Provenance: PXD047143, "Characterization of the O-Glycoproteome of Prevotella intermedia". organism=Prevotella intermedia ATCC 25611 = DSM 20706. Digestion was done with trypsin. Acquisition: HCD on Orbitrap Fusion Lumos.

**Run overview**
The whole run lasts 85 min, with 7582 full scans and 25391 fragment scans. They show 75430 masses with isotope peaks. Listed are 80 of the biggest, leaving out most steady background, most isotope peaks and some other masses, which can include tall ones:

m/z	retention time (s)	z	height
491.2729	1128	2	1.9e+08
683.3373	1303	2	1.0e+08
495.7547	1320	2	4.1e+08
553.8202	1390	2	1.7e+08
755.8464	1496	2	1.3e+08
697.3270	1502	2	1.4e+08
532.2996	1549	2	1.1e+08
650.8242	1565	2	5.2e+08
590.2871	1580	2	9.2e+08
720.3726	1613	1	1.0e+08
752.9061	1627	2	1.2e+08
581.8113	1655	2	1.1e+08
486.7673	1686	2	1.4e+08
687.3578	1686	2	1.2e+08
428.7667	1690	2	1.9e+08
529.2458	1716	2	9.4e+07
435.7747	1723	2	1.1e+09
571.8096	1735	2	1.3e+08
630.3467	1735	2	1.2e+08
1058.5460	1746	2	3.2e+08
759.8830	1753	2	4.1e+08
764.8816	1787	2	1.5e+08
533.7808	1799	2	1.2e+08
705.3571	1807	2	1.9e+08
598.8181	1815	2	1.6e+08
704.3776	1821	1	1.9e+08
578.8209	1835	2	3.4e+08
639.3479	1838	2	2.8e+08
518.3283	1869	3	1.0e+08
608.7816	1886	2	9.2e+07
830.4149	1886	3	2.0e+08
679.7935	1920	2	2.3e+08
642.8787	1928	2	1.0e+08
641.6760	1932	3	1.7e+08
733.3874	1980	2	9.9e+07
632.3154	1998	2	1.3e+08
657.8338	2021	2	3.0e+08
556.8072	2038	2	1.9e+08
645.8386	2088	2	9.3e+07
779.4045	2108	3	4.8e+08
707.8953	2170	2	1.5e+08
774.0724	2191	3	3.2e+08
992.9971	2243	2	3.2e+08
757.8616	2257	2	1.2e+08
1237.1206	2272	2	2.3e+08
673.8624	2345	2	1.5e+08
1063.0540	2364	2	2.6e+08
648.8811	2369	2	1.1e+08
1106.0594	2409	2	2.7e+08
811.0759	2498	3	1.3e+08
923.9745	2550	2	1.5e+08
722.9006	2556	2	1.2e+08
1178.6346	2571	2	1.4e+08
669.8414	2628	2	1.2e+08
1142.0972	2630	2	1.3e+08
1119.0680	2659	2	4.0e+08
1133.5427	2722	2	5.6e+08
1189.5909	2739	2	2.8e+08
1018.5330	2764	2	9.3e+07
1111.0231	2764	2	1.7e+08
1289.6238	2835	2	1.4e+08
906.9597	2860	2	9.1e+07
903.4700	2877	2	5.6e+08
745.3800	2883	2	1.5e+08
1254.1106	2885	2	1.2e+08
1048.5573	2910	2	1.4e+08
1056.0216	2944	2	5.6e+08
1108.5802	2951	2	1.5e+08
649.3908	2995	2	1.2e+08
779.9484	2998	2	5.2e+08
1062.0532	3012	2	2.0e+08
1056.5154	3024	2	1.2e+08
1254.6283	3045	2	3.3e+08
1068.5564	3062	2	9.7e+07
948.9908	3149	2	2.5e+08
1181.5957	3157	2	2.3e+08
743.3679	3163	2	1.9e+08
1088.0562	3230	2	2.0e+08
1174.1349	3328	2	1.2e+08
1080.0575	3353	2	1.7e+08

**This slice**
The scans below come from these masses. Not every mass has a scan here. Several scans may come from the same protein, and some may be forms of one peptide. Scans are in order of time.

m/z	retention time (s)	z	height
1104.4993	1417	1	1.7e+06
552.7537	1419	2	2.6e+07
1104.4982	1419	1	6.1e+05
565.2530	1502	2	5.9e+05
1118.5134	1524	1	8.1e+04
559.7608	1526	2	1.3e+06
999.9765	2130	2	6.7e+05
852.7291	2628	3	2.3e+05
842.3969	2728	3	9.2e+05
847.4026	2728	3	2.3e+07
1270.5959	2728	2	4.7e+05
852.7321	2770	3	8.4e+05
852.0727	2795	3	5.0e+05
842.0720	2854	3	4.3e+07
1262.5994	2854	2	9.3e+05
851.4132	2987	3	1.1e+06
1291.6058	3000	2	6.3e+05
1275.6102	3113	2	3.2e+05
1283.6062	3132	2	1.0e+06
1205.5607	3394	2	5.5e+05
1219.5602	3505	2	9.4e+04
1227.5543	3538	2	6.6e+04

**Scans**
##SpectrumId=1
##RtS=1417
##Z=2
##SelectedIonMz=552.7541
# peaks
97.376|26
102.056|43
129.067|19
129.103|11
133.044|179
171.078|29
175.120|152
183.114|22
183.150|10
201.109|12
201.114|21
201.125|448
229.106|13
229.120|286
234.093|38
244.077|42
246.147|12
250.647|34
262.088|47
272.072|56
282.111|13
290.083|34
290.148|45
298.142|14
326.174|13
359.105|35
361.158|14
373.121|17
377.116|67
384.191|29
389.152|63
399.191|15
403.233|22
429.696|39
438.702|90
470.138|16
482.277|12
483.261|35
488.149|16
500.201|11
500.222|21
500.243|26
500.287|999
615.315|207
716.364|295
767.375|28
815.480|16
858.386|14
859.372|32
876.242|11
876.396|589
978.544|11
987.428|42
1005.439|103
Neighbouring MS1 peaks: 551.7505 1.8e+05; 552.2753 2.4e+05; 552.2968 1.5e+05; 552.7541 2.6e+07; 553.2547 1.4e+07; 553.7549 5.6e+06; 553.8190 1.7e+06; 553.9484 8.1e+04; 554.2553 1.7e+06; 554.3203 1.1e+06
Fragment annotation: y1+ +R 175.120, y2+ +D 290.148, y3+ +I 403.233, y4+ +P 500.287, y4++ 250.647, y5+ +D 615.315, y6+ +T 716.364, y7+ +C[+57.0215] 876.396, y7++ 438.702, y8+ +E 1005.439, b2+ +VE 229.120, b3+ +C[+57.0215] 389.152, y4-H2O+ 482.277, y4-NH3+ 483.261, y7-H2O+ 858.386, y7-NH3+ 859.372, y7-H2O++ 429.696, y8-H2O+ 987.428, a2+ 201.125, a3+ 361.158, int. C[+57.0215]T-CO 234.093, int. C[+57.0215]T-H2O 244.077, int. C[+57.0215]T 262.088, int. EC[+57.0215]-H2O 272.072, int. EC[+57.0215] 290.083, int. DPI 326.174, int. C[+57.0215]TD-H2O 359.105, int. C[+57.0215]TD 377.116, imm. E 102.056, imm. C(cam) 133.044
Best candidate: VEC[+57.0215]TDPIDR - 99%
Protein: Propionyl-CoA carboxylase beta chain (CTM62_01615, A0A2D3L4R1)

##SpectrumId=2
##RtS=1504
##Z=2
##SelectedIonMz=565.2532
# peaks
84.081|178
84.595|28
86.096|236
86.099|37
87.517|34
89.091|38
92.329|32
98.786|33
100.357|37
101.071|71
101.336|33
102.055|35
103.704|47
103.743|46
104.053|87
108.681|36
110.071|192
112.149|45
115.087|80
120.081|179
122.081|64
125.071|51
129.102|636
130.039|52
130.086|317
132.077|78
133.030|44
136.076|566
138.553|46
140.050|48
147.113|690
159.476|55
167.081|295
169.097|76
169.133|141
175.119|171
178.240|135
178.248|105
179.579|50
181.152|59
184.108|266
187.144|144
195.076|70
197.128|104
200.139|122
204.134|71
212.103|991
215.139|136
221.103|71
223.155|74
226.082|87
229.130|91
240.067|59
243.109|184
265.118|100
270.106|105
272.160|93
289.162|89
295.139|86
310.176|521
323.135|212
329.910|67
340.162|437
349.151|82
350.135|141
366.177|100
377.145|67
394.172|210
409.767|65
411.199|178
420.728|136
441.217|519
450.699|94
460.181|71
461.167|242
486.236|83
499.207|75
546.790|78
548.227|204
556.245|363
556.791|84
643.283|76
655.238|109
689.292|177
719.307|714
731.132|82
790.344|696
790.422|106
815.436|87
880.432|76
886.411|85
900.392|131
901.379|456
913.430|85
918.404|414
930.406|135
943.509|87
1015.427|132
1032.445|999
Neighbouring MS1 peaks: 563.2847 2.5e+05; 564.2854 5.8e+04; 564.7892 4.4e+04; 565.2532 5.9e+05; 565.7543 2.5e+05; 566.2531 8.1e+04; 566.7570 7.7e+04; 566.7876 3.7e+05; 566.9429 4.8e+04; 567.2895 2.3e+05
Fragment annotation: y1+ +K 147.113, y2+ +Y 310.176, y3+ +M 441.217, y4+ +D 556.245, y5+ +Y 719.307, y6+ +A 790.344, y7+ +Q 918.404, y8+ +N 1032.445, b2+ +PN 212.103, b3+ +Q 340.162, b4+ +A 411.199, b6+ +YD 689.292, y1-H2O+ 129.102, y1-NH3+ 130.086, y7-H2O+ 900.392, y7-NH3+ 901.379, y7-H2O++ 450.699, y8-NH3+ 1015.427, b2-NH3+ 195.076, b3-NH3+ 323.135, b4-NH3+ 394.172, a2+ 184.108, int. NQ 243.109, int. AYD 350.135, imm. K-NH3 84.081, imm. Q 101.071, imm. M 104.053, imm. Y 136.076
Best candidate: PNQAYDMYK - 99%
Protein: Propionyl-CoA carboxylase beta chain (CTM62_01615, A0A2D3L4R1)

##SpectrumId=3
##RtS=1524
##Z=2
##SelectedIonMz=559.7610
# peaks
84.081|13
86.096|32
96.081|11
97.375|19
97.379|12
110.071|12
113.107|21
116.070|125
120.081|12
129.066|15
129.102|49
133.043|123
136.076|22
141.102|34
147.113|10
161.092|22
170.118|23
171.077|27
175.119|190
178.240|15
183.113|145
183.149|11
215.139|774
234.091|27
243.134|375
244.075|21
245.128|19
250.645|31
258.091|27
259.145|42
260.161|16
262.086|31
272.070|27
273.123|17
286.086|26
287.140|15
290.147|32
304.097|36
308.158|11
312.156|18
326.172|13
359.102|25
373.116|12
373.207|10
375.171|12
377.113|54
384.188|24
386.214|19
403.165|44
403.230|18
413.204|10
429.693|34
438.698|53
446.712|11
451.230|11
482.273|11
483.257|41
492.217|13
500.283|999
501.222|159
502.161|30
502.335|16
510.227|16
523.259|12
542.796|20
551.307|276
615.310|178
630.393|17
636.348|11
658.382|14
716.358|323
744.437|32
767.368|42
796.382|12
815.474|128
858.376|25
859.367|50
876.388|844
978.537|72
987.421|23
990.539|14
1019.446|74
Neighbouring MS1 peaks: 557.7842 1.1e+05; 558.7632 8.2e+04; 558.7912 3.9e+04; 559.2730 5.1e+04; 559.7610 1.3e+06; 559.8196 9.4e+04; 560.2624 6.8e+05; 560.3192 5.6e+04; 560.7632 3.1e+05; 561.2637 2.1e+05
Against scan 1, this peptide measures about 14.01 Da heavier. Shared peaks include scan 1's y2+, y3+, y4+, y4++, y5+, y6+, y7+ and y7++. Moved by the same mass: scan 1's b2+ to 243.134, b3+ to 403.165, y8+ to 1019.446.
Fragment annotation: y1+ +R 175.119, y2+ +D 290.147, y3+ +I 403.230, y4+ +P 500.283, y4++ 250.645, y5+ +D 615.310, y5++ 308.158, y6+ +T 716.358, y7+ +C[+57.0215] 876.388, y7++ 438.698, y8+ +E[+14.0157] 1019.446, y8++ 510.227, b2+ +VE[+14.0157] 243.134, b3+ +C[+57.0215] 403.165, y2-NH3+ 273.123, y4-H2O+ 482.273, y4-NH3+ 483.257, y7-H2O+ 858.376, y7-NH3+ 859.367, y7-H2O++ 429.693, y8-H2O++ 501.222, a2+ 215.139, a3+ 375.171, int. C[+57.0215]T-CO 234.091, int. C[+57.0215]T-H2O 244.075, int. C[+57.0215]T 262.086, int. E[+14.0157]C[+57.0215]-H2O 286.086, int. E[+14.0157]C[+57.0215] 304.097, int. DPI 326.172, int. C[+57.0215]TD-H2O 359.102, int. C[+57.0215]TD 377.113, imm. L/I 86.096, imm. C(cam) 133.043
Best candidate: VE[+14.0157]C[+57.0215]TDPIDR - 90%
Protein: Propionyl-CoA carboxylase beta chain (CTM62_01615, A0A2D3L4R1)

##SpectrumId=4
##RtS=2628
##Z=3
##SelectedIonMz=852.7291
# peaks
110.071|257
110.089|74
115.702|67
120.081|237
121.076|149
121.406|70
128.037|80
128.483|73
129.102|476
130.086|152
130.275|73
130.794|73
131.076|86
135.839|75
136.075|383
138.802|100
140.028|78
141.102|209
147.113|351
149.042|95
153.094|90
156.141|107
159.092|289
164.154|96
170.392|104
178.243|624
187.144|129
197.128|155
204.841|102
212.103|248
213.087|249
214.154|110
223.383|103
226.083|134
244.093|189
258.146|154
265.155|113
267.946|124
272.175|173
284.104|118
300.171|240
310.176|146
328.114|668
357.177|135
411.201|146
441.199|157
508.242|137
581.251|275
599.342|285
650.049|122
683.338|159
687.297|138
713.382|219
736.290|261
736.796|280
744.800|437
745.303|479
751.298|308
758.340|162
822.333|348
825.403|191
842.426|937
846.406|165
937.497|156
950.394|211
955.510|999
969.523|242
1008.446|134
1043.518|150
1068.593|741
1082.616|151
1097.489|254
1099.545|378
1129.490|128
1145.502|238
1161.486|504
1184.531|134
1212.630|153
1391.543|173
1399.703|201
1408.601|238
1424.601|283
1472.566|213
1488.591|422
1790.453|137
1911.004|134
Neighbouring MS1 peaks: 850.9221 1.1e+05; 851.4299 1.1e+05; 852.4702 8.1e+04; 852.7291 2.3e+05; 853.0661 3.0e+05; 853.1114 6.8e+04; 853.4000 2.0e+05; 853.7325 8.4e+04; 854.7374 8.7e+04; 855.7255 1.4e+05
Fragment annotation: y1+ +K 147.113, y2+ +Y 310.176, y5+ +YDM[+31.9898] 751.298, y6+ +A 822.333, y7+ +Q 950.394, y9+ +PN 1161.486, y9++ 581.251, y11+ +DD 1391.543, y12+ +P 1488.591, y12++ 744.800, b2+ +KE 258.146, b5+ +DLL 599.342, b5++ 300.171, b6+ +N 713.382, b7+ +E 842.426, b8+ +I 955.510, b9+ +I 1068.593, y1-H2O+ 129.102, y1-NH3+ 130.086, y12-NH3++ 736.290, b7-NH3+ 825.403, b8-H2O+ 937.497, int. PN 212.103, int. PD 213.087, int. NE-H2O 226.083, int. NE 244.093, int. PDD 328.114, int. LNE 357.177, int. PNQA 411.201, int. IPDD 441.199, imm. Y 136.075, y12-NH3++ isotope 736.796, y12++ isotope 745.303
Best candidate: KEDLLNEIIPDDPNQAYDM[+31.9898]YK - 85%; other - 15%
Protein: Propionyl-CoA carboxylase beta chain (CTM62_01615, A0A2D3L4R1)

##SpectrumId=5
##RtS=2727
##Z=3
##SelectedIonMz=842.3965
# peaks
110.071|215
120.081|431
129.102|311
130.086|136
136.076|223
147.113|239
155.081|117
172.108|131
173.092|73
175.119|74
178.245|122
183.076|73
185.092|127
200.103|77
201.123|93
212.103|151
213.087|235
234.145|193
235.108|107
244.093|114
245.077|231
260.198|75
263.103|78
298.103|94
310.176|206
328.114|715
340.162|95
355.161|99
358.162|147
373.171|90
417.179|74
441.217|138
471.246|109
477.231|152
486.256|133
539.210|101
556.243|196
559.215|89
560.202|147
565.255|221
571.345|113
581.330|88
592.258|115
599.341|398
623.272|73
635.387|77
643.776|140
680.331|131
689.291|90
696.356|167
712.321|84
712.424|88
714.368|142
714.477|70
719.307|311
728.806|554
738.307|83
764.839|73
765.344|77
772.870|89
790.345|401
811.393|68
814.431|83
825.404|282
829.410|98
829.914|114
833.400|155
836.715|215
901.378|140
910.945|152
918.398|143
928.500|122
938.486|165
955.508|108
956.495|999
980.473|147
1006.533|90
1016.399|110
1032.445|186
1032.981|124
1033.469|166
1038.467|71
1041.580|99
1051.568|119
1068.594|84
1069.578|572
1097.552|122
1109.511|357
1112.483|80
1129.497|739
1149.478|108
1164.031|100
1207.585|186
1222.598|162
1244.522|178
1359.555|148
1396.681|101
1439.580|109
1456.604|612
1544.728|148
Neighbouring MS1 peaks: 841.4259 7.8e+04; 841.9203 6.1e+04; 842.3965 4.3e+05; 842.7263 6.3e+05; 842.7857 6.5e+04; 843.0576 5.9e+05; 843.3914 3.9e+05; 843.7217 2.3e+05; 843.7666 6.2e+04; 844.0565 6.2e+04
Compared with scan 4, the neutral mass is about 31.00 Da lighter. The peaks in common include that scan's b5+, y1+ and y2+.
Fragment annotation: y1+ +K 147.113, y2+ +Y 310.176, y3+ +M 441.217, y4+ +D 556.243, y5+ +Y 719.307, y6+ +A 790.345, y7+ +Q 918.398, y8+ +N 1032.445, y9+ +P 1129.497, y9++ 565.255, y10+ +D 1244.522, y11+ +D 1359.555, y12+ +P 1456.604, y12++ 728.806, b3+ +KED 373.171, b4+ +L 486.256, b5+ +L 599.341, b6+ +N[+0.9840] 714.368, b8+ +EI 956.495, b9+ +I 1069.578, b12+ +PDD 1396.681, y1-H2O+ 129.102, y1-NH3+ 130.086, y7-NH3+ 901.378, y12-NH3+ 1439.580, b3-H2O+ 355.161, b5-H2O+ 581.330, b6-H2O+ 696.356, b7-H2O+ 825.404, b8-H2O+ 938.486, b9-H2O+ 1051.568, a5+ 571.345, a8+ 928.500, a9+ 1041.580, prec-NH3+++ 836.715, int. QA-CO 172.108, int. PD-CO 185.092, int. QA 200.103, int. PN 212.103, int. PD 213.087, int. AY 235.108, int. ED 245.077, int. PDD 328.114, int. PNQ 340.162, int. EDL 358.162, int. EDLL 471.246, int. PDDPN 539.210, int. PNQAYD 689.291, imm. Y 136.076
Best candidate: KEDLLN[+0.9840]EIIPDDPNQAYDMYK - 98%
Protein: Propionyl-CoA carboxylase beta chain (CTM62_01615, A0A2D3L4R1)

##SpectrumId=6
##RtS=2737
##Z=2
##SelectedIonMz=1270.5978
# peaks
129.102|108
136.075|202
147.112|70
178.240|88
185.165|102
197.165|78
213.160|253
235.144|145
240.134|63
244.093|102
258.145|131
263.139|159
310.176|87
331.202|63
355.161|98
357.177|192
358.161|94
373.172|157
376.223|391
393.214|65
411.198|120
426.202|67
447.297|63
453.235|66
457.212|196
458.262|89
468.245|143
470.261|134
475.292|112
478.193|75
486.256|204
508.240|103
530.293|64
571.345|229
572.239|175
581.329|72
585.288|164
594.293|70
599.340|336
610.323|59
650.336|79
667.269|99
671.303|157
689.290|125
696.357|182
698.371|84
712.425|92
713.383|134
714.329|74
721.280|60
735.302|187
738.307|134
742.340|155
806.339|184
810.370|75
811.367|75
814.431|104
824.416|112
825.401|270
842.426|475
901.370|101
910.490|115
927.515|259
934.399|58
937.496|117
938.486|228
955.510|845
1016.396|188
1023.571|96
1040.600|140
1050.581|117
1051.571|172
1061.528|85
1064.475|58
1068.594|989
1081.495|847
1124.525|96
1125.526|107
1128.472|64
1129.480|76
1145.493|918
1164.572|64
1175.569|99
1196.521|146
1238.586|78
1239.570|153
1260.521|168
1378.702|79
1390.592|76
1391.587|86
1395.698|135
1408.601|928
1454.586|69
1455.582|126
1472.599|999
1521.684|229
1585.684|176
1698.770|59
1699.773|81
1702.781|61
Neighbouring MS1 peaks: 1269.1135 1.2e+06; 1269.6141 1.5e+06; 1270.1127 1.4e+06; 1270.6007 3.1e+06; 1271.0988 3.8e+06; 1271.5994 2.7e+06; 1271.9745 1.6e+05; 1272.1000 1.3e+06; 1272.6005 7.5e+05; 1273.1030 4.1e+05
Against scan 5, this peptide measures about 15.01 Da heavier. Recurring here: that scan's b3+, b4+, b5+, y1+ and y2+.
Fragment annotation: y1+ +K 147.112, y2+ +Y 310.176, y3+ +M[+15.9949] 457.212, y4+ +D 572.239, y5+ +Y 735.302, y6+ +A 806.339, y7+ +Q 934.399, y9+ +PN 1145.493, y10+ +D 1260.521, y12+ +PD 1472.599, y13+ +I 1585.684, y14+ +I 1698.770, b2+ +KE 258.145, b3+ +D 373.172, b4+ +L 486.256, b5+ +L 599.340, b6+ +N 713.383, b7+ +E 842.426, b8+ +I 955.510, b9+ +I 1068.594, b12+ +PDD 1395.698, y1-H2O+ 129.102, y3-CH4SO+ 393.214, y4-CH4SO+ 508.240, y5-CH4SO+ 671.303, y6-CH4SO+ 742.340, y9-CH4SO+ 1081.495, y9-NH3+ 1128.472, y10-CH4SO+ 1196.521, y12-CH4SO+ 1408.601, y12-H2O+ 1454.586, y12-NH3+ 1455.582, y13-CH4SO+ 1521.684, b2-H2O+ 240.134, b3-H2O+ 355.161, b4-H2O+ 468.245, b5-H2O+ 581.329, b6-NH3+ 696.357, b7-H2O+ 824.416, b7-NH3+ 825.401, b8-H2O+ 937.496, b8-NH3+ 938.486, b9-H2O+ 1050.581, b9-NH3+ 1051.571, a4+ 458.262, a5+ 571.345, a7+ 814.431, a8+ 927.515, a9+ 1040.600, int. NE 244.093, int. LNE 357.177, int. EDL 358.161, int. PNQA 411.198, int. LLNE 470.261, int. QAYD 478.193, int. PDDPNQ 667.269, int. PNQAYD 689.290, imm. Y 136.075, y9-NH3+ isotope 1129.480, y14+ isotope 1699.773
Best candidate: KEDLLNEIIPDDPNQAYDM[+15.9949]YK - 99%
Protein: Propionyl-CoA carboxylase beta chain (CTM62_01615, A0A2D3L4R1)

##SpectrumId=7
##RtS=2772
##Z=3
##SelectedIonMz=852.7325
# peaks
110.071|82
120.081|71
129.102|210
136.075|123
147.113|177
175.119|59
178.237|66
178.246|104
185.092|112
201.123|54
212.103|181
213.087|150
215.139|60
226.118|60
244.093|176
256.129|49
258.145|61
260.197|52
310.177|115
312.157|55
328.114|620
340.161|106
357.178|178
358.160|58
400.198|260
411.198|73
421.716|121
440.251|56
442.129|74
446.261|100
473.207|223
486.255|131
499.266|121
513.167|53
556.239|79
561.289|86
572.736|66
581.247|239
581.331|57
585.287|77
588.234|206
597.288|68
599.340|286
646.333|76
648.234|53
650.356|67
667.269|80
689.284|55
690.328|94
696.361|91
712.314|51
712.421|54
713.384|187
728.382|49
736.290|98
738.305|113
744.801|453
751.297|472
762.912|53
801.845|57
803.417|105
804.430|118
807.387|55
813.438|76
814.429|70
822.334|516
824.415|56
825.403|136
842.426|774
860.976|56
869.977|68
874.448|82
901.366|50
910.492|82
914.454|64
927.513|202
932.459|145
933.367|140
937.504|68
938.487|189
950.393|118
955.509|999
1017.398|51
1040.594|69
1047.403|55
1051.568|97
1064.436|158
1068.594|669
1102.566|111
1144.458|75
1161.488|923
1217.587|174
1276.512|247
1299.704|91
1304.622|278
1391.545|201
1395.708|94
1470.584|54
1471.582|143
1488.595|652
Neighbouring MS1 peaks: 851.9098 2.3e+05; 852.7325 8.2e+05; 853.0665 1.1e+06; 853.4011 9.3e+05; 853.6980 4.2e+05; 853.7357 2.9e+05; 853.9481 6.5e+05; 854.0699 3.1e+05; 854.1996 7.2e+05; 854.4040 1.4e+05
Same precursor as scan 4, but 2 min later. Shared peaks include scan 4's y5+, y6+, y7+, y9+, y9++, y11+, y12+ and y12++.
Fragment annotation: y1+ +K 147.113, y2+ +Y 310.177, y3+ +M[+31.9898] 473.207, y4+ +D 588.234, y5+ +Y 751.297, y6+ +A 822.334, y7+ +Q 950.393, y8+ +N 1064.436, y9+ +P 1161.488, y9++ 581.247, y10+ +D 1276.512, y11+ +D 1391.545, y12+ +P 1488.595, y12++ 744.801, b2+ +KE 258.145, b4+ +DL 486.255, b5+ +L 599.340, b6+ +N 713.384, b7+ +E 842.426, b7++ 421.716, b8+ +I 955.509, b9+ +I 1068.594, b12+ +PDD 1395.708, y1-H2O+ 129.102, y7-NH3+ 933.367, y8-NH3+ 1047.403, y9-NH3+ 1144.458, y9-NH3++ 572.736, y12-H2O+ 1470.584, y12-NH3++ 736.290, b5-H2O+ 581.331, b6-NH3+ 696.361, b7-H2O+ 824.415, b7-NH3+ 825.403, b8-H2O+ 937.504, b8-NH3+ 938.487, b9-NH3+ 1051.568, a7+ 814.429, a8+ 927.513, a9+ 1040.594, int. PD-CO 185.092, int. PN 212.103, int. PD 213.087, int. NE 244.093, int. PDD 328.114, int. PNQ 340.161, int. LNE 357.178, int. EDL 358.160, int. PNQA 411.198, int. YDM[+31.9898] 442.129, int. AYDM[+31.9898] 513.167, int. PDDPNQ 667.269, int. PNQAYD 689.284, imm. Y 136.075
Best candidate: KEDLLNEIIPDDPNQAYDM[+31.9898]YK - 90%
Protein: Propionyl-CoA carboxylase beta chain (CTM62_01615, A0A2D3L4R1)

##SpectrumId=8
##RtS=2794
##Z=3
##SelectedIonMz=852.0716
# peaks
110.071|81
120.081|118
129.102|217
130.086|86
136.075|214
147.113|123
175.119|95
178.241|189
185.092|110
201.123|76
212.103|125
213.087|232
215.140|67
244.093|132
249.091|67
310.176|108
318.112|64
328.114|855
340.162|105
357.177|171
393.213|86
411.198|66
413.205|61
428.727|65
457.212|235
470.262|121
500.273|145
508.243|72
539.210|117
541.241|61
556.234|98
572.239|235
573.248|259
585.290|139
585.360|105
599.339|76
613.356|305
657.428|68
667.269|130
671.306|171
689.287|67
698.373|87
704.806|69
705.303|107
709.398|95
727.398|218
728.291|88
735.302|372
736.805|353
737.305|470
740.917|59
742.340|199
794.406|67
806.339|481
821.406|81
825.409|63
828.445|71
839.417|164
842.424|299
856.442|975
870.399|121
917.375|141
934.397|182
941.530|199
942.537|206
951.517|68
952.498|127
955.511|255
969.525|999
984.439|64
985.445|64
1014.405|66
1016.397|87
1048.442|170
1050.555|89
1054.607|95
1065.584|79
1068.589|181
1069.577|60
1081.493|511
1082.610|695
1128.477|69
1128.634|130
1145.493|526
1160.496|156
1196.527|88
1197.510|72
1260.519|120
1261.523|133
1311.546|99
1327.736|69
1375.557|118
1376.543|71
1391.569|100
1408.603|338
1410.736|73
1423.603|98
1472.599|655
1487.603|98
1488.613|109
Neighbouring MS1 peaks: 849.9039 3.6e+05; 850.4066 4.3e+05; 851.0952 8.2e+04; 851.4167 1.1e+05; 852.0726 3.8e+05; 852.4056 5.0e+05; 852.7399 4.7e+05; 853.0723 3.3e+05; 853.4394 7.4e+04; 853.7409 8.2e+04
Against scan 6, the neutral mass is about 14.01 Da heavier. Shared peaks include scan 6's y3+, y4+, y5+, y6+, y7+, y9+, y10+ and y12+. Moved by the same mass: scan 6's b4+ to 500.273, b5+ to 613.356, b6+ to 727.398, b7+ to 856.442, b8+ to 969.525.
Fragment annotation: y1+ +K 147.113, y2+ +Y 310.176, y3+ +M[+15.9949] 457.212, y4+ +D 572.239, y5+ +Y 735.302, y6+ +A 806.339, y7+ +Q 934.397, y8+ +N 1048.442, y9+ +P 1145.493, y9++ 573.248, y10+ +D 1260.519, y11+ +D 1375.557, y12+ +P 1472.599, y12++ 736.805, b4+ 500.273, b5+ +L 613.356, b6+ +N 727.398, b7+ +E 856.442, b7++ 428.727, b8+ +I 969.525, b9+ +I 1082.610, y1-H2O+ 129.102, y1-NH3+ 130.086, y3-CH4SO+ 393.213, y4-CH4SO+ 508.243, y5-CH4SO+ 671.306, y6-CH4SO+ 742.340, y7-CH4SO+ 870.399, y7-NH3+ 917.375, y8-CH4SO+ 984.439, y9-CH4SO+ 1081.493, y9-NH3+ 1128.477, y10-CH4SO+ 1196.527, y11-CH4SO+ 1311.546, y12-CH4SO+ 1408.603, y12-CH4SO++ 704.806, y12-NH3++ 728.291, b3-H2O++ 185.092, b7-NH3+ 839.417, b8-H2O+ 951.517, b8-NH3+ 952.498, b9-NH3+ 1065.584, a5+ 585.360, a7+ 828.445, a8+ 941.530, int. PN 212.103, int. PD 213.087, int. NE 244.093, int. PDD 328.114, int. PNQ 340.162, int. LNE 357.177, int. PNQA 411.198, int. LLNE 470.262, int. PDDPN 539.210, int. PDDPNQ 667.269, int. PNQAYD 689.287, imm. Y 136.075, y12-CH4SO++ isotope 705.303, y12++ isotope 737.305, a8+ isotope 942.537, y8-CH4SO+ isotope 985.445, y10+ isotope 1261.523
Best candidate: KE[+14.0157]DLLNEIIPDDPNQAYDM[+15.9949]YK - 70%; KED[+14.0157]LLNEIIPDDPNQAYDM[+15.9949]YK - 20%
Protein: Propionyl-CoA carboxylase beta chain (CTM62_01615, A0A2D3L4R1)

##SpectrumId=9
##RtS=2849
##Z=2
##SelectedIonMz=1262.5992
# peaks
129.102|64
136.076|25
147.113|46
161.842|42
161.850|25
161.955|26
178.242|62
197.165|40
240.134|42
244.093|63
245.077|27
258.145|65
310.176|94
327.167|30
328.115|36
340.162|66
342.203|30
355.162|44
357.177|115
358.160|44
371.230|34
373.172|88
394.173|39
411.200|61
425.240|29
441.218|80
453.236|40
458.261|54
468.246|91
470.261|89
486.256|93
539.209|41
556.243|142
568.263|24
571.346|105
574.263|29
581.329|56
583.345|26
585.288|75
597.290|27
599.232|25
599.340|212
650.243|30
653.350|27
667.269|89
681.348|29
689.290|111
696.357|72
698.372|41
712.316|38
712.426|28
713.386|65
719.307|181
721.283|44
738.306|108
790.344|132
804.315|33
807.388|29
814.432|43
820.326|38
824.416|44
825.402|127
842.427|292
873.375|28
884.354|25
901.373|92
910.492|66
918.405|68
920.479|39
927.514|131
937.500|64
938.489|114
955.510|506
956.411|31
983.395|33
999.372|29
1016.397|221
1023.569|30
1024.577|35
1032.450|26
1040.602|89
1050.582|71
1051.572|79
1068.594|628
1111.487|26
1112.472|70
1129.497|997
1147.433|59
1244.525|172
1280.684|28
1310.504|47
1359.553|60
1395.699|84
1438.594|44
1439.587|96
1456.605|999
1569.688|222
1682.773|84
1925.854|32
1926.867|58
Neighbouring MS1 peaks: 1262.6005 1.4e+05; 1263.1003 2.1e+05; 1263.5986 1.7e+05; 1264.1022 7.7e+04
Relative to scan 5, the neutral mass is about 0.98 Da lighter. Shared peaks include scan 5's y5+, y6+, y7+, y8+, y9+, y10+, y11+ and y12+. Moved by the same mass: scan 5's b6+ to 713.386, b8+ to 955.510, b9+ to 1068.594, b12+ to 1395.699.
Fragment annotation: y1+ +K 147.113, y2+ +Y 310.176, y3+ +M 441.218, y4+ +D 556.243, y5+ +Y 719.307, y6+ +A 790.344, y7+ +Q 918.405, y8+ +N 1032.450, y9+ +P 1129.497, y10+ +D 1244.525, y11+ +D 1359.553, y12+ +P 1456.605, y13+ +I 1569.688, y14+ +I 1682.773, y16+ +NE 1925.854, b2+ +KE 258.145, b3+ +D 373.172, b4+ +L 486.256, b5+ +L 599.340, b6+ +N 713.386, b7+ +E 842.427, b8+ +I 955.510, b9+ +I 1068.594, b11+ +PD 1280.684, b12+ +D 1395.699, y1-H2O+ 129.102, y7-NH3+ 901.373, y9-H2O+ 1111.487, y9-NH3+ 1112.472, y12-H2O+ 1438.594, y12-NH3+ 1439.587, b2-H2O+ 240.134, b3-H2O+ 355.162, b4-H2O+ 468.246, b5-H2O+ 581.329, b6-NH3+ 696.357, b7-H2O+ 824.416, b7-NH3+ 825.402, b8-H2O+ 937.500, b8-NH3+ 938.489, b9-H2O+ 1050.582, b9-NH3+ 1051.572, a4+ 458.261, a5+ 571.346, a7+ 814.432, a8+ 927.514, a9+ 1040.602, int. NE 244.093, int. ED 245.077, int. PDD 328.115, int. PNQ 340.162, int. DLL 342.203, int. LNE 357.177, int. EDL 358.160, int. PNQA 411.200, int. LLNE 470.261, int. PDDPN 539.209, int. PNQAY 574.263, int. PDDPNQ 667.269, int. PNQAYD 689.290, imm. Y 136.076, y16+ isotope 1926.867
Best candidate: KEDLLNEIIPDDPNQAYDMYK - 99%
Protein: Propionyl-CoA carboxylase beta chain (CTM62_01615, A0A2D3L4R1)

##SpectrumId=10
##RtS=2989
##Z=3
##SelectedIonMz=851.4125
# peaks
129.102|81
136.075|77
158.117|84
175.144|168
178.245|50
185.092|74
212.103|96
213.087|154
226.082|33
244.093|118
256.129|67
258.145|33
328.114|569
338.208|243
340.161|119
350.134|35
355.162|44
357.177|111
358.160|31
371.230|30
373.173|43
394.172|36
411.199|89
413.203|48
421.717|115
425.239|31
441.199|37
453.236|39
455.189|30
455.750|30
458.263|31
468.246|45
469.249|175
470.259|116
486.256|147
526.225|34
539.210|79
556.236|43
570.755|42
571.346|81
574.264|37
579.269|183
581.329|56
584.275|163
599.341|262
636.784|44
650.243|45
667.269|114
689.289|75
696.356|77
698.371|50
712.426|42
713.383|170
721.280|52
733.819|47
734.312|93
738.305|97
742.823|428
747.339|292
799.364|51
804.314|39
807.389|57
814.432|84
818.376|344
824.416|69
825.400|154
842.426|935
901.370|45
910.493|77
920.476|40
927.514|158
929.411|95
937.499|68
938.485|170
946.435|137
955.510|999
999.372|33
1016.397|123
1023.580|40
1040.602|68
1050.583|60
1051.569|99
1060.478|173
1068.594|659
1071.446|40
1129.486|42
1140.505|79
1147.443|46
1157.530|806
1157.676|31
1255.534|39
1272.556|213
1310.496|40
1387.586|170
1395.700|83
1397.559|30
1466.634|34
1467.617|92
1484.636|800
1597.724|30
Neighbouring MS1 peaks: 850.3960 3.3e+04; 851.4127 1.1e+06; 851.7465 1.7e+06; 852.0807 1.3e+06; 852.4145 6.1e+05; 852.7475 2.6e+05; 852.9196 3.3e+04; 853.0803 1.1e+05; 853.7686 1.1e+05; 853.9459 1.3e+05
Fragment annotation: none made
Best candidate: unknown

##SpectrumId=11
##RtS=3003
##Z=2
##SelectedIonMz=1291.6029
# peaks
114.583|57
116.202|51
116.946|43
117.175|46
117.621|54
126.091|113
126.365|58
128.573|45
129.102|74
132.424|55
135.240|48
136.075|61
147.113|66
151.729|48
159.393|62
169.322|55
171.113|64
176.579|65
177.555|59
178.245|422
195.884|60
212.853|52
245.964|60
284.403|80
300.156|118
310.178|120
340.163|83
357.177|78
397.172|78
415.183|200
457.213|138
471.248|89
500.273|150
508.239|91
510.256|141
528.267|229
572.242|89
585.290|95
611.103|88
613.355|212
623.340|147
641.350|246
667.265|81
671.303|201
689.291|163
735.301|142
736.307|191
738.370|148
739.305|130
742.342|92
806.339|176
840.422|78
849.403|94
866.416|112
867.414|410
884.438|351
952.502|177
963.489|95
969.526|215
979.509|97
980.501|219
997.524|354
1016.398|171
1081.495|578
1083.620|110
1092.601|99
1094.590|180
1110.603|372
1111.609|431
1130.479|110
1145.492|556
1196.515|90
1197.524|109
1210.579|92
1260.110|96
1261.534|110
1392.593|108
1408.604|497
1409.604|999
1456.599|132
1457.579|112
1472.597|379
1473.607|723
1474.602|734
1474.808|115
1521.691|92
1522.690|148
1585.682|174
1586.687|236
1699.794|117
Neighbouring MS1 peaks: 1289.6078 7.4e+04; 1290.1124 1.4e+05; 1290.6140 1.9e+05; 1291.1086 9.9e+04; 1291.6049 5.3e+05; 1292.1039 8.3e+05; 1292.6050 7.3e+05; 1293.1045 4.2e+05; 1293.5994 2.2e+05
Relative to scan 6, the neutral mass is about 42.01 Da heavier. Recurring here: that scan's y2+, y3+, y4+, y5+, y6+, y9+, y12+ and y13+. Moved by the same mass: scan 6's b2+ to 300.156, b3+ to 415.183, b4+ to 528.267, b5+ to 641.350, b7+ to 884.438.
Fragment annotation: y1+ +K 147.113, y2+ +Y 310.178, y3+ +M[+15.9949] 457.213, y4+ +D 572.242, y5+ +Y 735.301, y6+ +A 806.339, y9+ +PNQ 1145.492, y12+ +PDD 1472.597, y13+ +I 1585.682, b2+ +K[+42.0106]E 300.156, b3+ +D 415.183, b4+ +L 528.267, b5+ +L 641.350, b7+ +NE 884.438, b8+ +I 997.524, b9+ +I 1110.603, y1-H2O+ 129.102, y4-CH4SO+ 508.239, y5-CH4SO+ 671.303, y6-CH4SO+ 742.342, y9-CH4SO+ 1081.495, y10-CH4SO+ 1196.515, y12-CH4SO+ 1408.604, y13-CH4SO+ 1521.691, b3-H2O+ 397.172, b4-H2O+ 510.256, b5-H2O+ 623.340, b6-NH3+ 738.370, b7-H2O+ 866.416, b7-NH3+ 867.414, b8-H2O+ 979.509, b8-NH3+ 980.501, b9-H2O+ 1092.601, a4+ 500.273, a5+ 613.355, a8+ 969.526, int. PNQ 340.163, int. LNE 357.177, int. EDLL 471.248, int. PDDPNQ 667.265, int. PNQAYD 689.291, imm. K(ac)-NH3 126.091, imm. Y 136.075, b9+ isotope 1111.609, y10-CH4SO+ isotope 1197.524, y13-CH4SO+ isotope 1522.690, y13+ isotope 1586.687
Best candidate: K[+42.0106]EDLLNEIIPDDPNQAYDM[+15.9949]YK - 65%; [+42.0106]-KEDLLNEIIPDDPNQAYDM[+15.9949]YK - 25%
Protein: Propionyl-CoA carboxylase beta chain (CTM62_01615, A0A2D3L4R1)

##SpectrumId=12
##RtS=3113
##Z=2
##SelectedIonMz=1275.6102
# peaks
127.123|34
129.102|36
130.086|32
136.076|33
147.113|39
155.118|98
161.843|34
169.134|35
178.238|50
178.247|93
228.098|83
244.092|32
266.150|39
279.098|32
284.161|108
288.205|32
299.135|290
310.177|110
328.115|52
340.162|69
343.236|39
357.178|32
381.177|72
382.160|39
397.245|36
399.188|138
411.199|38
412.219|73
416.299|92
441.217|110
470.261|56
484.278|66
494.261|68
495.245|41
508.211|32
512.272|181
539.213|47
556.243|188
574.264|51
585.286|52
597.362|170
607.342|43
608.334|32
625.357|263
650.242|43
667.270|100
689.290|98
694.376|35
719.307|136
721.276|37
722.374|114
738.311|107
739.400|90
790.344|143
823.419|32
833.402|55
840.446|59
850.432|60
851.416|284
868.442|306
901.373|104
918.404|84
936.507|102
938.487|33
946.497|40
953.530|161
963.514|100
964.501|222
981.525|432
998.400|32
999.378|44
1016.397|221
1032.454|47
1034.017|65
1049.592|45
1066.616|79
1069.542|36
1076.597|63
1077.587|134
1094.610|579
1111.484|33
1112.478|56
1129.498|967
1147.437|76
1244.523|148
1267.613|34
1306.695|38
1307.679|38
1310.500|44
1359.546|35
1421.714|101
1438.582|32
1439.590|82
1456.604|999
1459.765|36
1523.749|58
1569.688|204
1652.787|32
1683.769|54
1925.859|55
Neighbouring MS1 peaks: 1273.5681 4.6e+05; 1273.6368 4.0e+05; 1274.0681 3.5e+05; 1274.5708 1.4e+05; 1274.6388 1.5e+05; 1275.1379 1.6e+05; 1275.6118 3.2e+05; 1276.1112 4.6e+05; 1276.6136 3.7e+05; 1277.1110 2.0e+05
Relative to scan 9, this peptide measures about 26.02 Da heavier. Recurring here: scan 9's y7+, y8+, y9+, y10+, y11+, y12+, y13+ and y16+. Shifted by that mass: scan 9's b2+ to 284.161, b3+ to 399.188, b4+ to 512.272, b5+ to 625.357, b6+ to 739.400.
Fragment annotation: y1+ +K 147.113, y2+ +Y 310.177, y3+ +M 441.217, y4+ +D 556.243, y5+ +Y 719.307, y6+ +A 790.344, y7+ +Q 918.404, y8+ +N 1032.454, y9+ +P 1129.498, y10+ +D 1244.523, y11+ +D 1359.546, y12+ +P 1456.604, y13+ +I 1569.688, y16+ +NEI 1925.859, b1+ +[+26.0157]-K 155.118, b2+ +E 284.161, b3+ +D 399.188, b4+ +L 512.272, b5+ +L 625.357, b6+ +N 739.400, b7+ +E 868.442, b8+ +I 981.525, b9+ +I 1094.610, b11+ +PD 1306.695, b12+ +D 1421.714, y1-H2O+ 129.102, y1-NH3+ 130.086, y4-NH3+ 539.213, y7-NH3+ 901.373, y9-H2O+ 1111.484, y9-NH3+ 1112.478, y12-H2O+ 1438.582, y12-NH3+ 1439.590, b2-H2O+ 266.150, b3-H2O+ 381.177, b3-NH3+ 382.160, b4-H2O+ 494.261, b4-NH3+ 495.245, b5-H2O+ 607.342, b5-NH3+ 608.334, b6-NH3+ 722.374, b7-H2O+ 850.432, b7-NH3+ 851.416, b8-H2O+ 963.514, b8-NH3+ 964.501, b9-H2O+ 1076.597, b9-NH3+ 1077.587, a1+ 127.123, a4+ 484.278, a5+ 597.362, a7+ 840.446, a8+ 953.530, a9+ 1066.616, int. NE 244.092, int. YD 279.098, int. PDD 328.115, int. PNQ 340.162, int. LNE 357.178, int. PNQA 411.199, int. LLNE 470.261, int. PNQAY 574.264, int. PDDPNQ 667.270, int. PNQAYD 689.290, imm. Y 136.076
Best candidate: [+26.0157]-KEDLLNEIIPDDPNQAYDMYK - 90%
Protein: Propionyl-CoA carboxylase beta chain (CTM62_01615, A0A2D3L4R1)

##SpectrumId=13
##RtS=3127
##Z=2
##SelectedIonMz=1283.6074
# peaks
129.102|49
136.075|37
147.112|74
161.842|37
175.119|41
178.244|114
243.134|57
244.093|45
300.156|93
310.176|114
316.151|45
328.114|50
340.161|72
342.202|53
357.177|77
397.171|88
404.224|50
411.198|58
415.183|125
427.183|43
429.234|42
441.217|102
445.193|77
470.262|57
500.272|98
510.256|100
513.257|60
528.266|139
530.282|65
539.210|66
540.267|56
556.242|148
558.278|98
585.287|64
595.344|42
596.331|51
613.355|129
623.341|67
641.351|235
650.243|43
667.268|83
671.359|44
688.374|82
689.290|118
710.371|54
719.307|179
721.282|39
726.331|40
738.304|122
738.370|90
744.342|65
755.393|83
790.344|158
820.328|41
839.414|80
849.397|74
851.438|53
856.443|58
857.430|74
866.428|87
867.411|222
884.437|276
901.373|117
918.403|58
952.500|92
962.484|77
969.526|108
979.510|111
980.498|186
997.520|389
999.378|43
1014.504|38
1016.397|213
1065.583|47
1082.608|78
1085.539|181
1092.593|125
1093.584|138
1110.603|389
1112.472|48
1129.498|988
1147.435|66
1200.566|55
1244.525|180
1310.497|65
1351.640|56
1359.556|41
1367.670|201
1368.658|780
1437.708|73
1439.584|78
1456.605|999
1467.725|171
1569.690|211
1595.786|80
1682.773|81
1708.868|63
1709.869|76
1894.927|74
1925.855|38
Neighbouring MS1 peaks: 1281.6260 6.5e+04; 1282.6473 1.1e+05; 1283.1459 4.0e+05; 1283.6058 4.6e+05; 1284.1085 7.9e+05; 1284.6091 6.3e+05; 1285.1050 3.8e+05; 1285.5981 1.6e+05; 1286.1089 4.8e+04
Relative to scan 9, this peptide measures about 42.02 Da heavier. Shared peaks include that scan's y7+, y9+, y10+, y11+, y12+, y13+, y14+ and y16+. Moved by the same mass: scan 9's b2+ to 300.156, b3+ to 415.183, b4+ to 528.266, b5+ to 641.351, b6+ to 755.393.
Fragment annotation: y1+ +K 147.112, y2+ +Y 310.176, y3+ +M 441.217, y4+ +D 556.242, y5+ +Y 719.307, y6+ +A 790.344, y7+ +Q 918.403, y9+ +PN 1129.498, y10+ +D 1244.525, y11+ +D 1359.556, y12+ +P 1456.605, y13+ +I 1569.690, y14+ +I 1682.773, y16+ +NE 1925.855, b2+ +[+42.0106]-KE 300.156, b3+ +D 415.183, b4+ +L 528.266, b5+ +L 641.351, b6+ +N 755.393, b7+ +E 884.437, b8+ +I 997.520, b9+ +I 1110.603, b12+ +PDD 1437.708, y1-H2O+ 129.102, y7-NH3+ 901.373, y9-NH3+ 1112.472, y12-NH3+ 1439.584, b3-H2O+ 397.171, b4-H2O+ 510.256, b5-H2O+ 623.341, b6-NH3+ 738.370, b7-H2O+ 866.428, b7-NH3+ 867.411, b8-H2O+ 979.510, b8-NH3+ 980.498, b9-H2O+ 1092.593, b9-NH3+ 1093.584, a4+ 500.272, a5+ 613.355, a7+ 856.443, a8+ 969.526, a9+ 1082.608, int. EI 243.134, int. NE 244.093, int. PDD 328.114, int. PNQ 340.161, int. DLL 342.202, int. LNE 357.177, int. PNQA 411.198, int. LLNE 470.262, int. PDDPN 539.210, int. PDDPNQ 667.268, int. PNQAYD 689.290, imm. Y 136.075
Best candidate: [+42.0106]-KEDLLNEIIPDDPNQAYDMYK - 80%; K[+42.0106]EDLLNEIIPDDPNQAYDMYK - 10%
Protein: Propionyl-CoA carboxylase beta chain (CTM62_01615, A0A2D3L4R1)

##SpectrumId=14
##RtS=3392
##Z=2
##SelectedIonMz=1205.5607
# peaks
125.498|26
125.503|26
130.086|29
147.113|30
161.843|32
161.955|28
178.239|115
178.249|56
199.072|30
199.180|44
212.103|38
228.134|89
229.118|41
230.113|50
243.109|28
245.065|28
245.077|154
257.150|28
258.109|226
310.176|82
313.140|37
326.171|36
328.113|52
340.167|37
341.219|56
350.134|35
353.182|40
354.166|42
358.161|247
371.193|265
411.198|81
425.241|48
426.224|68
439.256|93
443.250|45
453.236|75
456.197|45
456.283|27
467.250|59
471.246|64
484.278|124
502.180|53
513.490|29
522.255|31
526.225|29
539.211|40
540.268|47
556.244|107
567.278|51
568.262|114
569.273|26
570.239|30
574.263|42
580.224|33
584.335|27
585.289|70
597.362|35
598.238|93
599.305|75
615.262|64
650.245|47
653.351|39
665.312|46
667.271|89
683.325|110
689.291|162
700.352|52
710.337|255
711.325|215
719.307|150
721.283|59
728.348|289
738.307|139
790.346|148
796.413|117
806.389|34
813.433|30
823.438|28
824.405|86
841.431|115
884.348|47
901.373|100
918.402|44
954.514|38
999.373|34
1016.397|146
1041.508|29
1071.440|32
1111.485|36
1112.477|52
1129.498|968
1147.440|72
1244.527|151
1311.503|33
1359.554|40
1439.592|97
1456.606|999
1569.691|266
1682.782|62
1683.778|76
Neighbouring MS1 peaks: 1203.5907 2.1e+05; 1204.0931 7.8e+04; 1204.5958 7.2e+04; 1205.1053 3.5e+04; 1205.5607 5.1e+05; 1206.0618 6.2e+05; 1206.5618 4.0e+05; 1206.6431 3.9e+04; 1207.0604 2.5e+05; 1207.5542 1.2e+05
Against scan 9, this peptide measures about 114.08 Da lighter. Recurring here: that scan's y6+, y7+, y9+, y10+, y11+, y12+, y13+ and y14+. Shifted by that mass: scan 9's b7+ to 728.348 (b6+ here), b8+ to 841.431 (b7+ here), b9+ to 954.514 (b8+ here).
Fragment annotation: y1+ +K 147.113, y2+ +Y 310.176, y4+ +DM 556.244, y5+ +Y 719.307, y6+ +A 790.346, y7+ +Q 918.402, y9+ +PN 1129.498, y10+ +D 1244.527, y11+ +D 1359.554, y12+ +P 1456.606, y13+ +I 1569.691, y14+ +I 1682.782, b2+ +ED 245.077, b3+ +L 358.161, b4+ +L 471.246, b5+ +N 585.289, b6+ +E[+14.0157] 728.348, b7+ +I 841.431, b8+ +I 954.514, y1-NH3+ 130.086, y7-NH3+ 901.373, y9-H2O+ 1111.485, y9-NH3+ 1112.477, y12-NH3+ 1439.592, b4-H2O+ 453.236, b5-H2O+ 567.278, b5-NH3+ 568.262, b6-H2O+ 710.337, b6-NH3+ 711.325, b7-NH3+ 824.405, a4+ 443.250, a6+ 700.352, a7+ 813.433, int. PN 212.103, int. LN 228.134, int. DL 229.118, int. NE[+14.0157]-CO 230.113, int. NQ 243.109, int. E[+14.0157]I 257.150, int. NE[+14.0157] 258.109, int. IPD 326.171, int. PDD 328.113, int. LLN 341.219, int. AYD 350.134, int. LNE[+14.0157]-H2O 353.182, int. LNE[+14.0157] 371.193, int. PNQA 411.198, int. IIPD 439.256, int. LLNE[+14.0157] 484.278, int. PDDPN 539.211, int. PNQAY 574.263, int. PDDPNQ 667.271, int. PNQAYD 689.291, y14+ isotope 1683.778
Best candidate: EDLLNE[+14.0157]IIPDDPNQAYDMYK - 90%
Protein: Propionyl-CoA carboxylase beta chain (CTM62_01615, A0A2D3L4R1)

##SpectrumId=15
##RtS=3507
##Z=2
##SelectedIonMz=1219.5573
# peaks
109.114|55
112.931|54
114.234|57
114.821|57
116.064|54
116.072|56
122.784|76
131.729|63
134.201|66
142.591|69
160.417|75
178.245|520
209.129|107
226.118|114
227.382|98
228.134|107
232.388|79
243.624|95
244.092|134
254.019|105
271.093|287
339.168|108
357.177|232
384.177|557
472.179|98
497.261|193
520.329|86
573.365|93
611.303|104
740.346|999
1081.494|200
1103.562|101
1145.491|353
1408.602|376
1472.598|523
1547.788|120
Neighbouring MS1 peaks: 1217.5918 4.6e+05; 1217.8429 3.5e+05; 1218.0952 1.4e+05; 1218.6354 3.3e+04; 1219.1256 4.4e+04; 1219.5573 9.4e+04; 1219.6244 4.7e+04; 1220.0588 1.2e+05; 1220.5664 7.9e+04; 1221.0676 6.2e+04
Fragment annotation: y9+ 1145.491, y12+ +PDD 1472.598, b2+ +[+26.0157]-ED 271.093, b3+ +L 384.177, b4+ +L 497.261, b5+ +N 611.303, b6+ +E 740.346, y9-CH4SO+ 1081.494, y12-CH4SO+ 1408.602, int. LN 228.134, int. NE 244.092, int. LNE-H2O 339.168, int. LNE 357.177
Best candidate: [+26.0157]-EDLLNEIIPDDPNQAYDM[+15.9949]YK - 40%; other - 60%
Protein: Propionyl-CoA carboxylase beta chain (CTM62_01615, A0A2D3L4R1), if the peptide is right

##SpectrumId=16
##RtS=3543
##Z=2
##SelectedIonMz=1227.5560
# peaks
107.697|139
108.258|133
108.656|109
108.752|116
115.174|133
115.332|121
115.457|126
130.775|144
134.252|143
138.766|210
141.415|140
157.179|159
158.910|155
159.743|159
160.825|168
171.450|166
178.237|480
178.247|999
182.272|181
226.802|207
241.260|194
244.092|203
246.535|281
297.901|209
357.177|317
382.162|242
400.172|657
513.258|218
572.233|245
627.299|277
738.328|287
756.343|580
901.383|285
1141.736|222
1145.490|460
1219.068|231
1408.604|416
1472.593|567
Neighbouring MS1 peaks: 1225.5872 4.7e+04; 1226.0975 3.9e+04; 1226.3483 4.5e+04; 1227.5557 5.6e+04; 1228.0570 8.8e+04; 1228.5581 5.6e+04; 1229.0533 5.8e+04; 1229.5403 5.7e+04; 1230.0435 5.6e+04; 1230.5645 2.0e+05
Fragment annotation: y4+ 572.233, y9+ 1145.490, y12+ +PDD 1472.593, b3+ +[+42.0106]-EDL 400.172, b4+ +L 513.258, b5+ +N 627.299, b6+ +E 756.343, y12-CH4SO+ 1408.604, b3-H2O+ 382.162, b6-H2O+ 738.328, int. LNE 357.177
Best candidate: [+42.0106]-EDLLNEIIPDDPNQAYDM[+15.9949]YK - 40%; other - 60%
Protein: Propionyl-CoA carboxylase beta chain (CTM62_01615, A0A2D3L4R1), if the peptide is right

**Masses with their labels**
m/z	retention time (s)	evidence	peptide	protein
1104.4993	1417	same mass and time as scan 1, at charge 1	VEC[+57.0215]TDPIDR	Propionyl-CoA carboxylase beta chain (A0A2D3L4R1)
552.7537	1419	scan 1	VEC[+57.0215]TDPIDR	Propionyl-CoA carboxylase beta chain (A0A2D3L4R1)
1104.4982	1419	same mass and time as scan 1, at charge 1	VEC[+57.0215]TDPIDR	Propionyl-CoA carboxylase beta chain (A0A2D3L4R1)
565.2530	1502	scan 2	PNQAYDMYK	Propionyl-CoA carboxylase beta chain (A0A2D3L4R1)
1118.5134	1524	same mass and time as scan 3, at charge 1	VE[+14.0157]C[+57.0215]TDPIDR	Propionyl-CoA carboxylase beta chain (A0A2D3L4R1)
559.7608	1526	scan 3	VE[+14.0157]C[+57.0215]TDPIDR	Propionyl-CoA carboxylase beta chain (A0A2D3L4R1)
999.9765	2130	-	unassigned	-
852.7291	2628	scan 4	KEDLLNEIIPDDPNQAYDM[+31.9898]YK	Propionyl-CoA carboxylase beta chain (A0A2D3L4R1)
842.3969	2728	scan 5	KEDLLN[+0.9840]EIIPDDPNQAYDMYK	Propionyl-CoA carboxylase beta chain (A0A2D3L4R1)
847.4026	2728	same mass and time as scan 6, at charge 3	KEDLLNEIIPDDPNQAYDM[+15.9949]YK	Propionyl-CoA carboxylase beta chain (A0A2D3L4R1)
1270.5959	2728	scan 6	KEDLLNEIIPDDPNQAYDM[+15.9949]YK	Propionyl-CoA carboxylase beta chain (A0A2D3L4R1)
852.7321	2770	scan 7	KEDLLNEIIPDDPNQAYDM[+31.9898]YK	Propionyl-CoA carboxylase beta chain (A0A2D3L4R1)
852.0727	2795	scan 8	KE[+14.0157]DLLNEIIPDDPNQAYDM[+15.9949]YK (site uncertain)	Propionyl-CoA carboxylase beta chain (A0A2D3L4R1)
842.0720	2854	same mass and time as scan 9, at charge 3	KEDLLNEIIPDDPNQAYDMYK	Propionyl-CoA carboxylase beta chain (A0A2D3L4R1)
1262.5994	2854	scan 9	KEDLLNEIIPDDPNQAYDMYK	Propionyl-CoA carboxylase beta chain (A0A2D3L4R1)
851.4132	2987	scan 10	unassigned	-
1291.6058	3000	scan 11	K[+42.0106]EDLLNEIIPDDPNQAYDM[+15.9949]YK (site uncertain)	Propionyl-CoA carboxylase beta chain (A0A2D3L4R1)
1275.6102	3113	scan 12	[+26.0157]-KEDLLNEIIPDDPNQAYDMYK	Propionyl-CoA carboxylase beta chain (A0A2D3L4R1)
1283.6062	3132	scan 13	[+42.0106]-KEDLLNEIIPDDPNQAYDMYK (site uncertain)	Propionyl-CoA carboxylase beta chain (A0A2D3L4R1)
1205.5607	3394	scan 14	EDLLNE[+14.0157]IIPDDPNQAYDMYK	Propionyl-CoA carboxylase beta chain (A0A2D3L4R1)
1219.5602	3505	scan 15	[+26.0157]-EDLLNEIIPDDPNQAYDM[+15.9949]YK (only a guess)	Propionyl-CoA carboxylase beta chain (A0A2D3L4R1), if the peptide is right
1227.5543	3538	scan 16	[+42.0106]-EDLLNEIIPDDPNQAYDM[+15.9949]YK (only a guess)	Propionyl-CoA carboxylase beta chain (A0A2D3L4R1), if the peptide is right

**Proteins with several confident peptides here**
- Scans 1, 2, 3, 4, 5, 6, 7, 8, 9, 11, 12, 13 and 14: 4 peptides of Propionyl-CoA carboxylase beta chain (CTM62_01615, A0A2D3L4R1). These scans cover residues 259-288 of its 521 residues. Scans 15 and 16 may belong here too.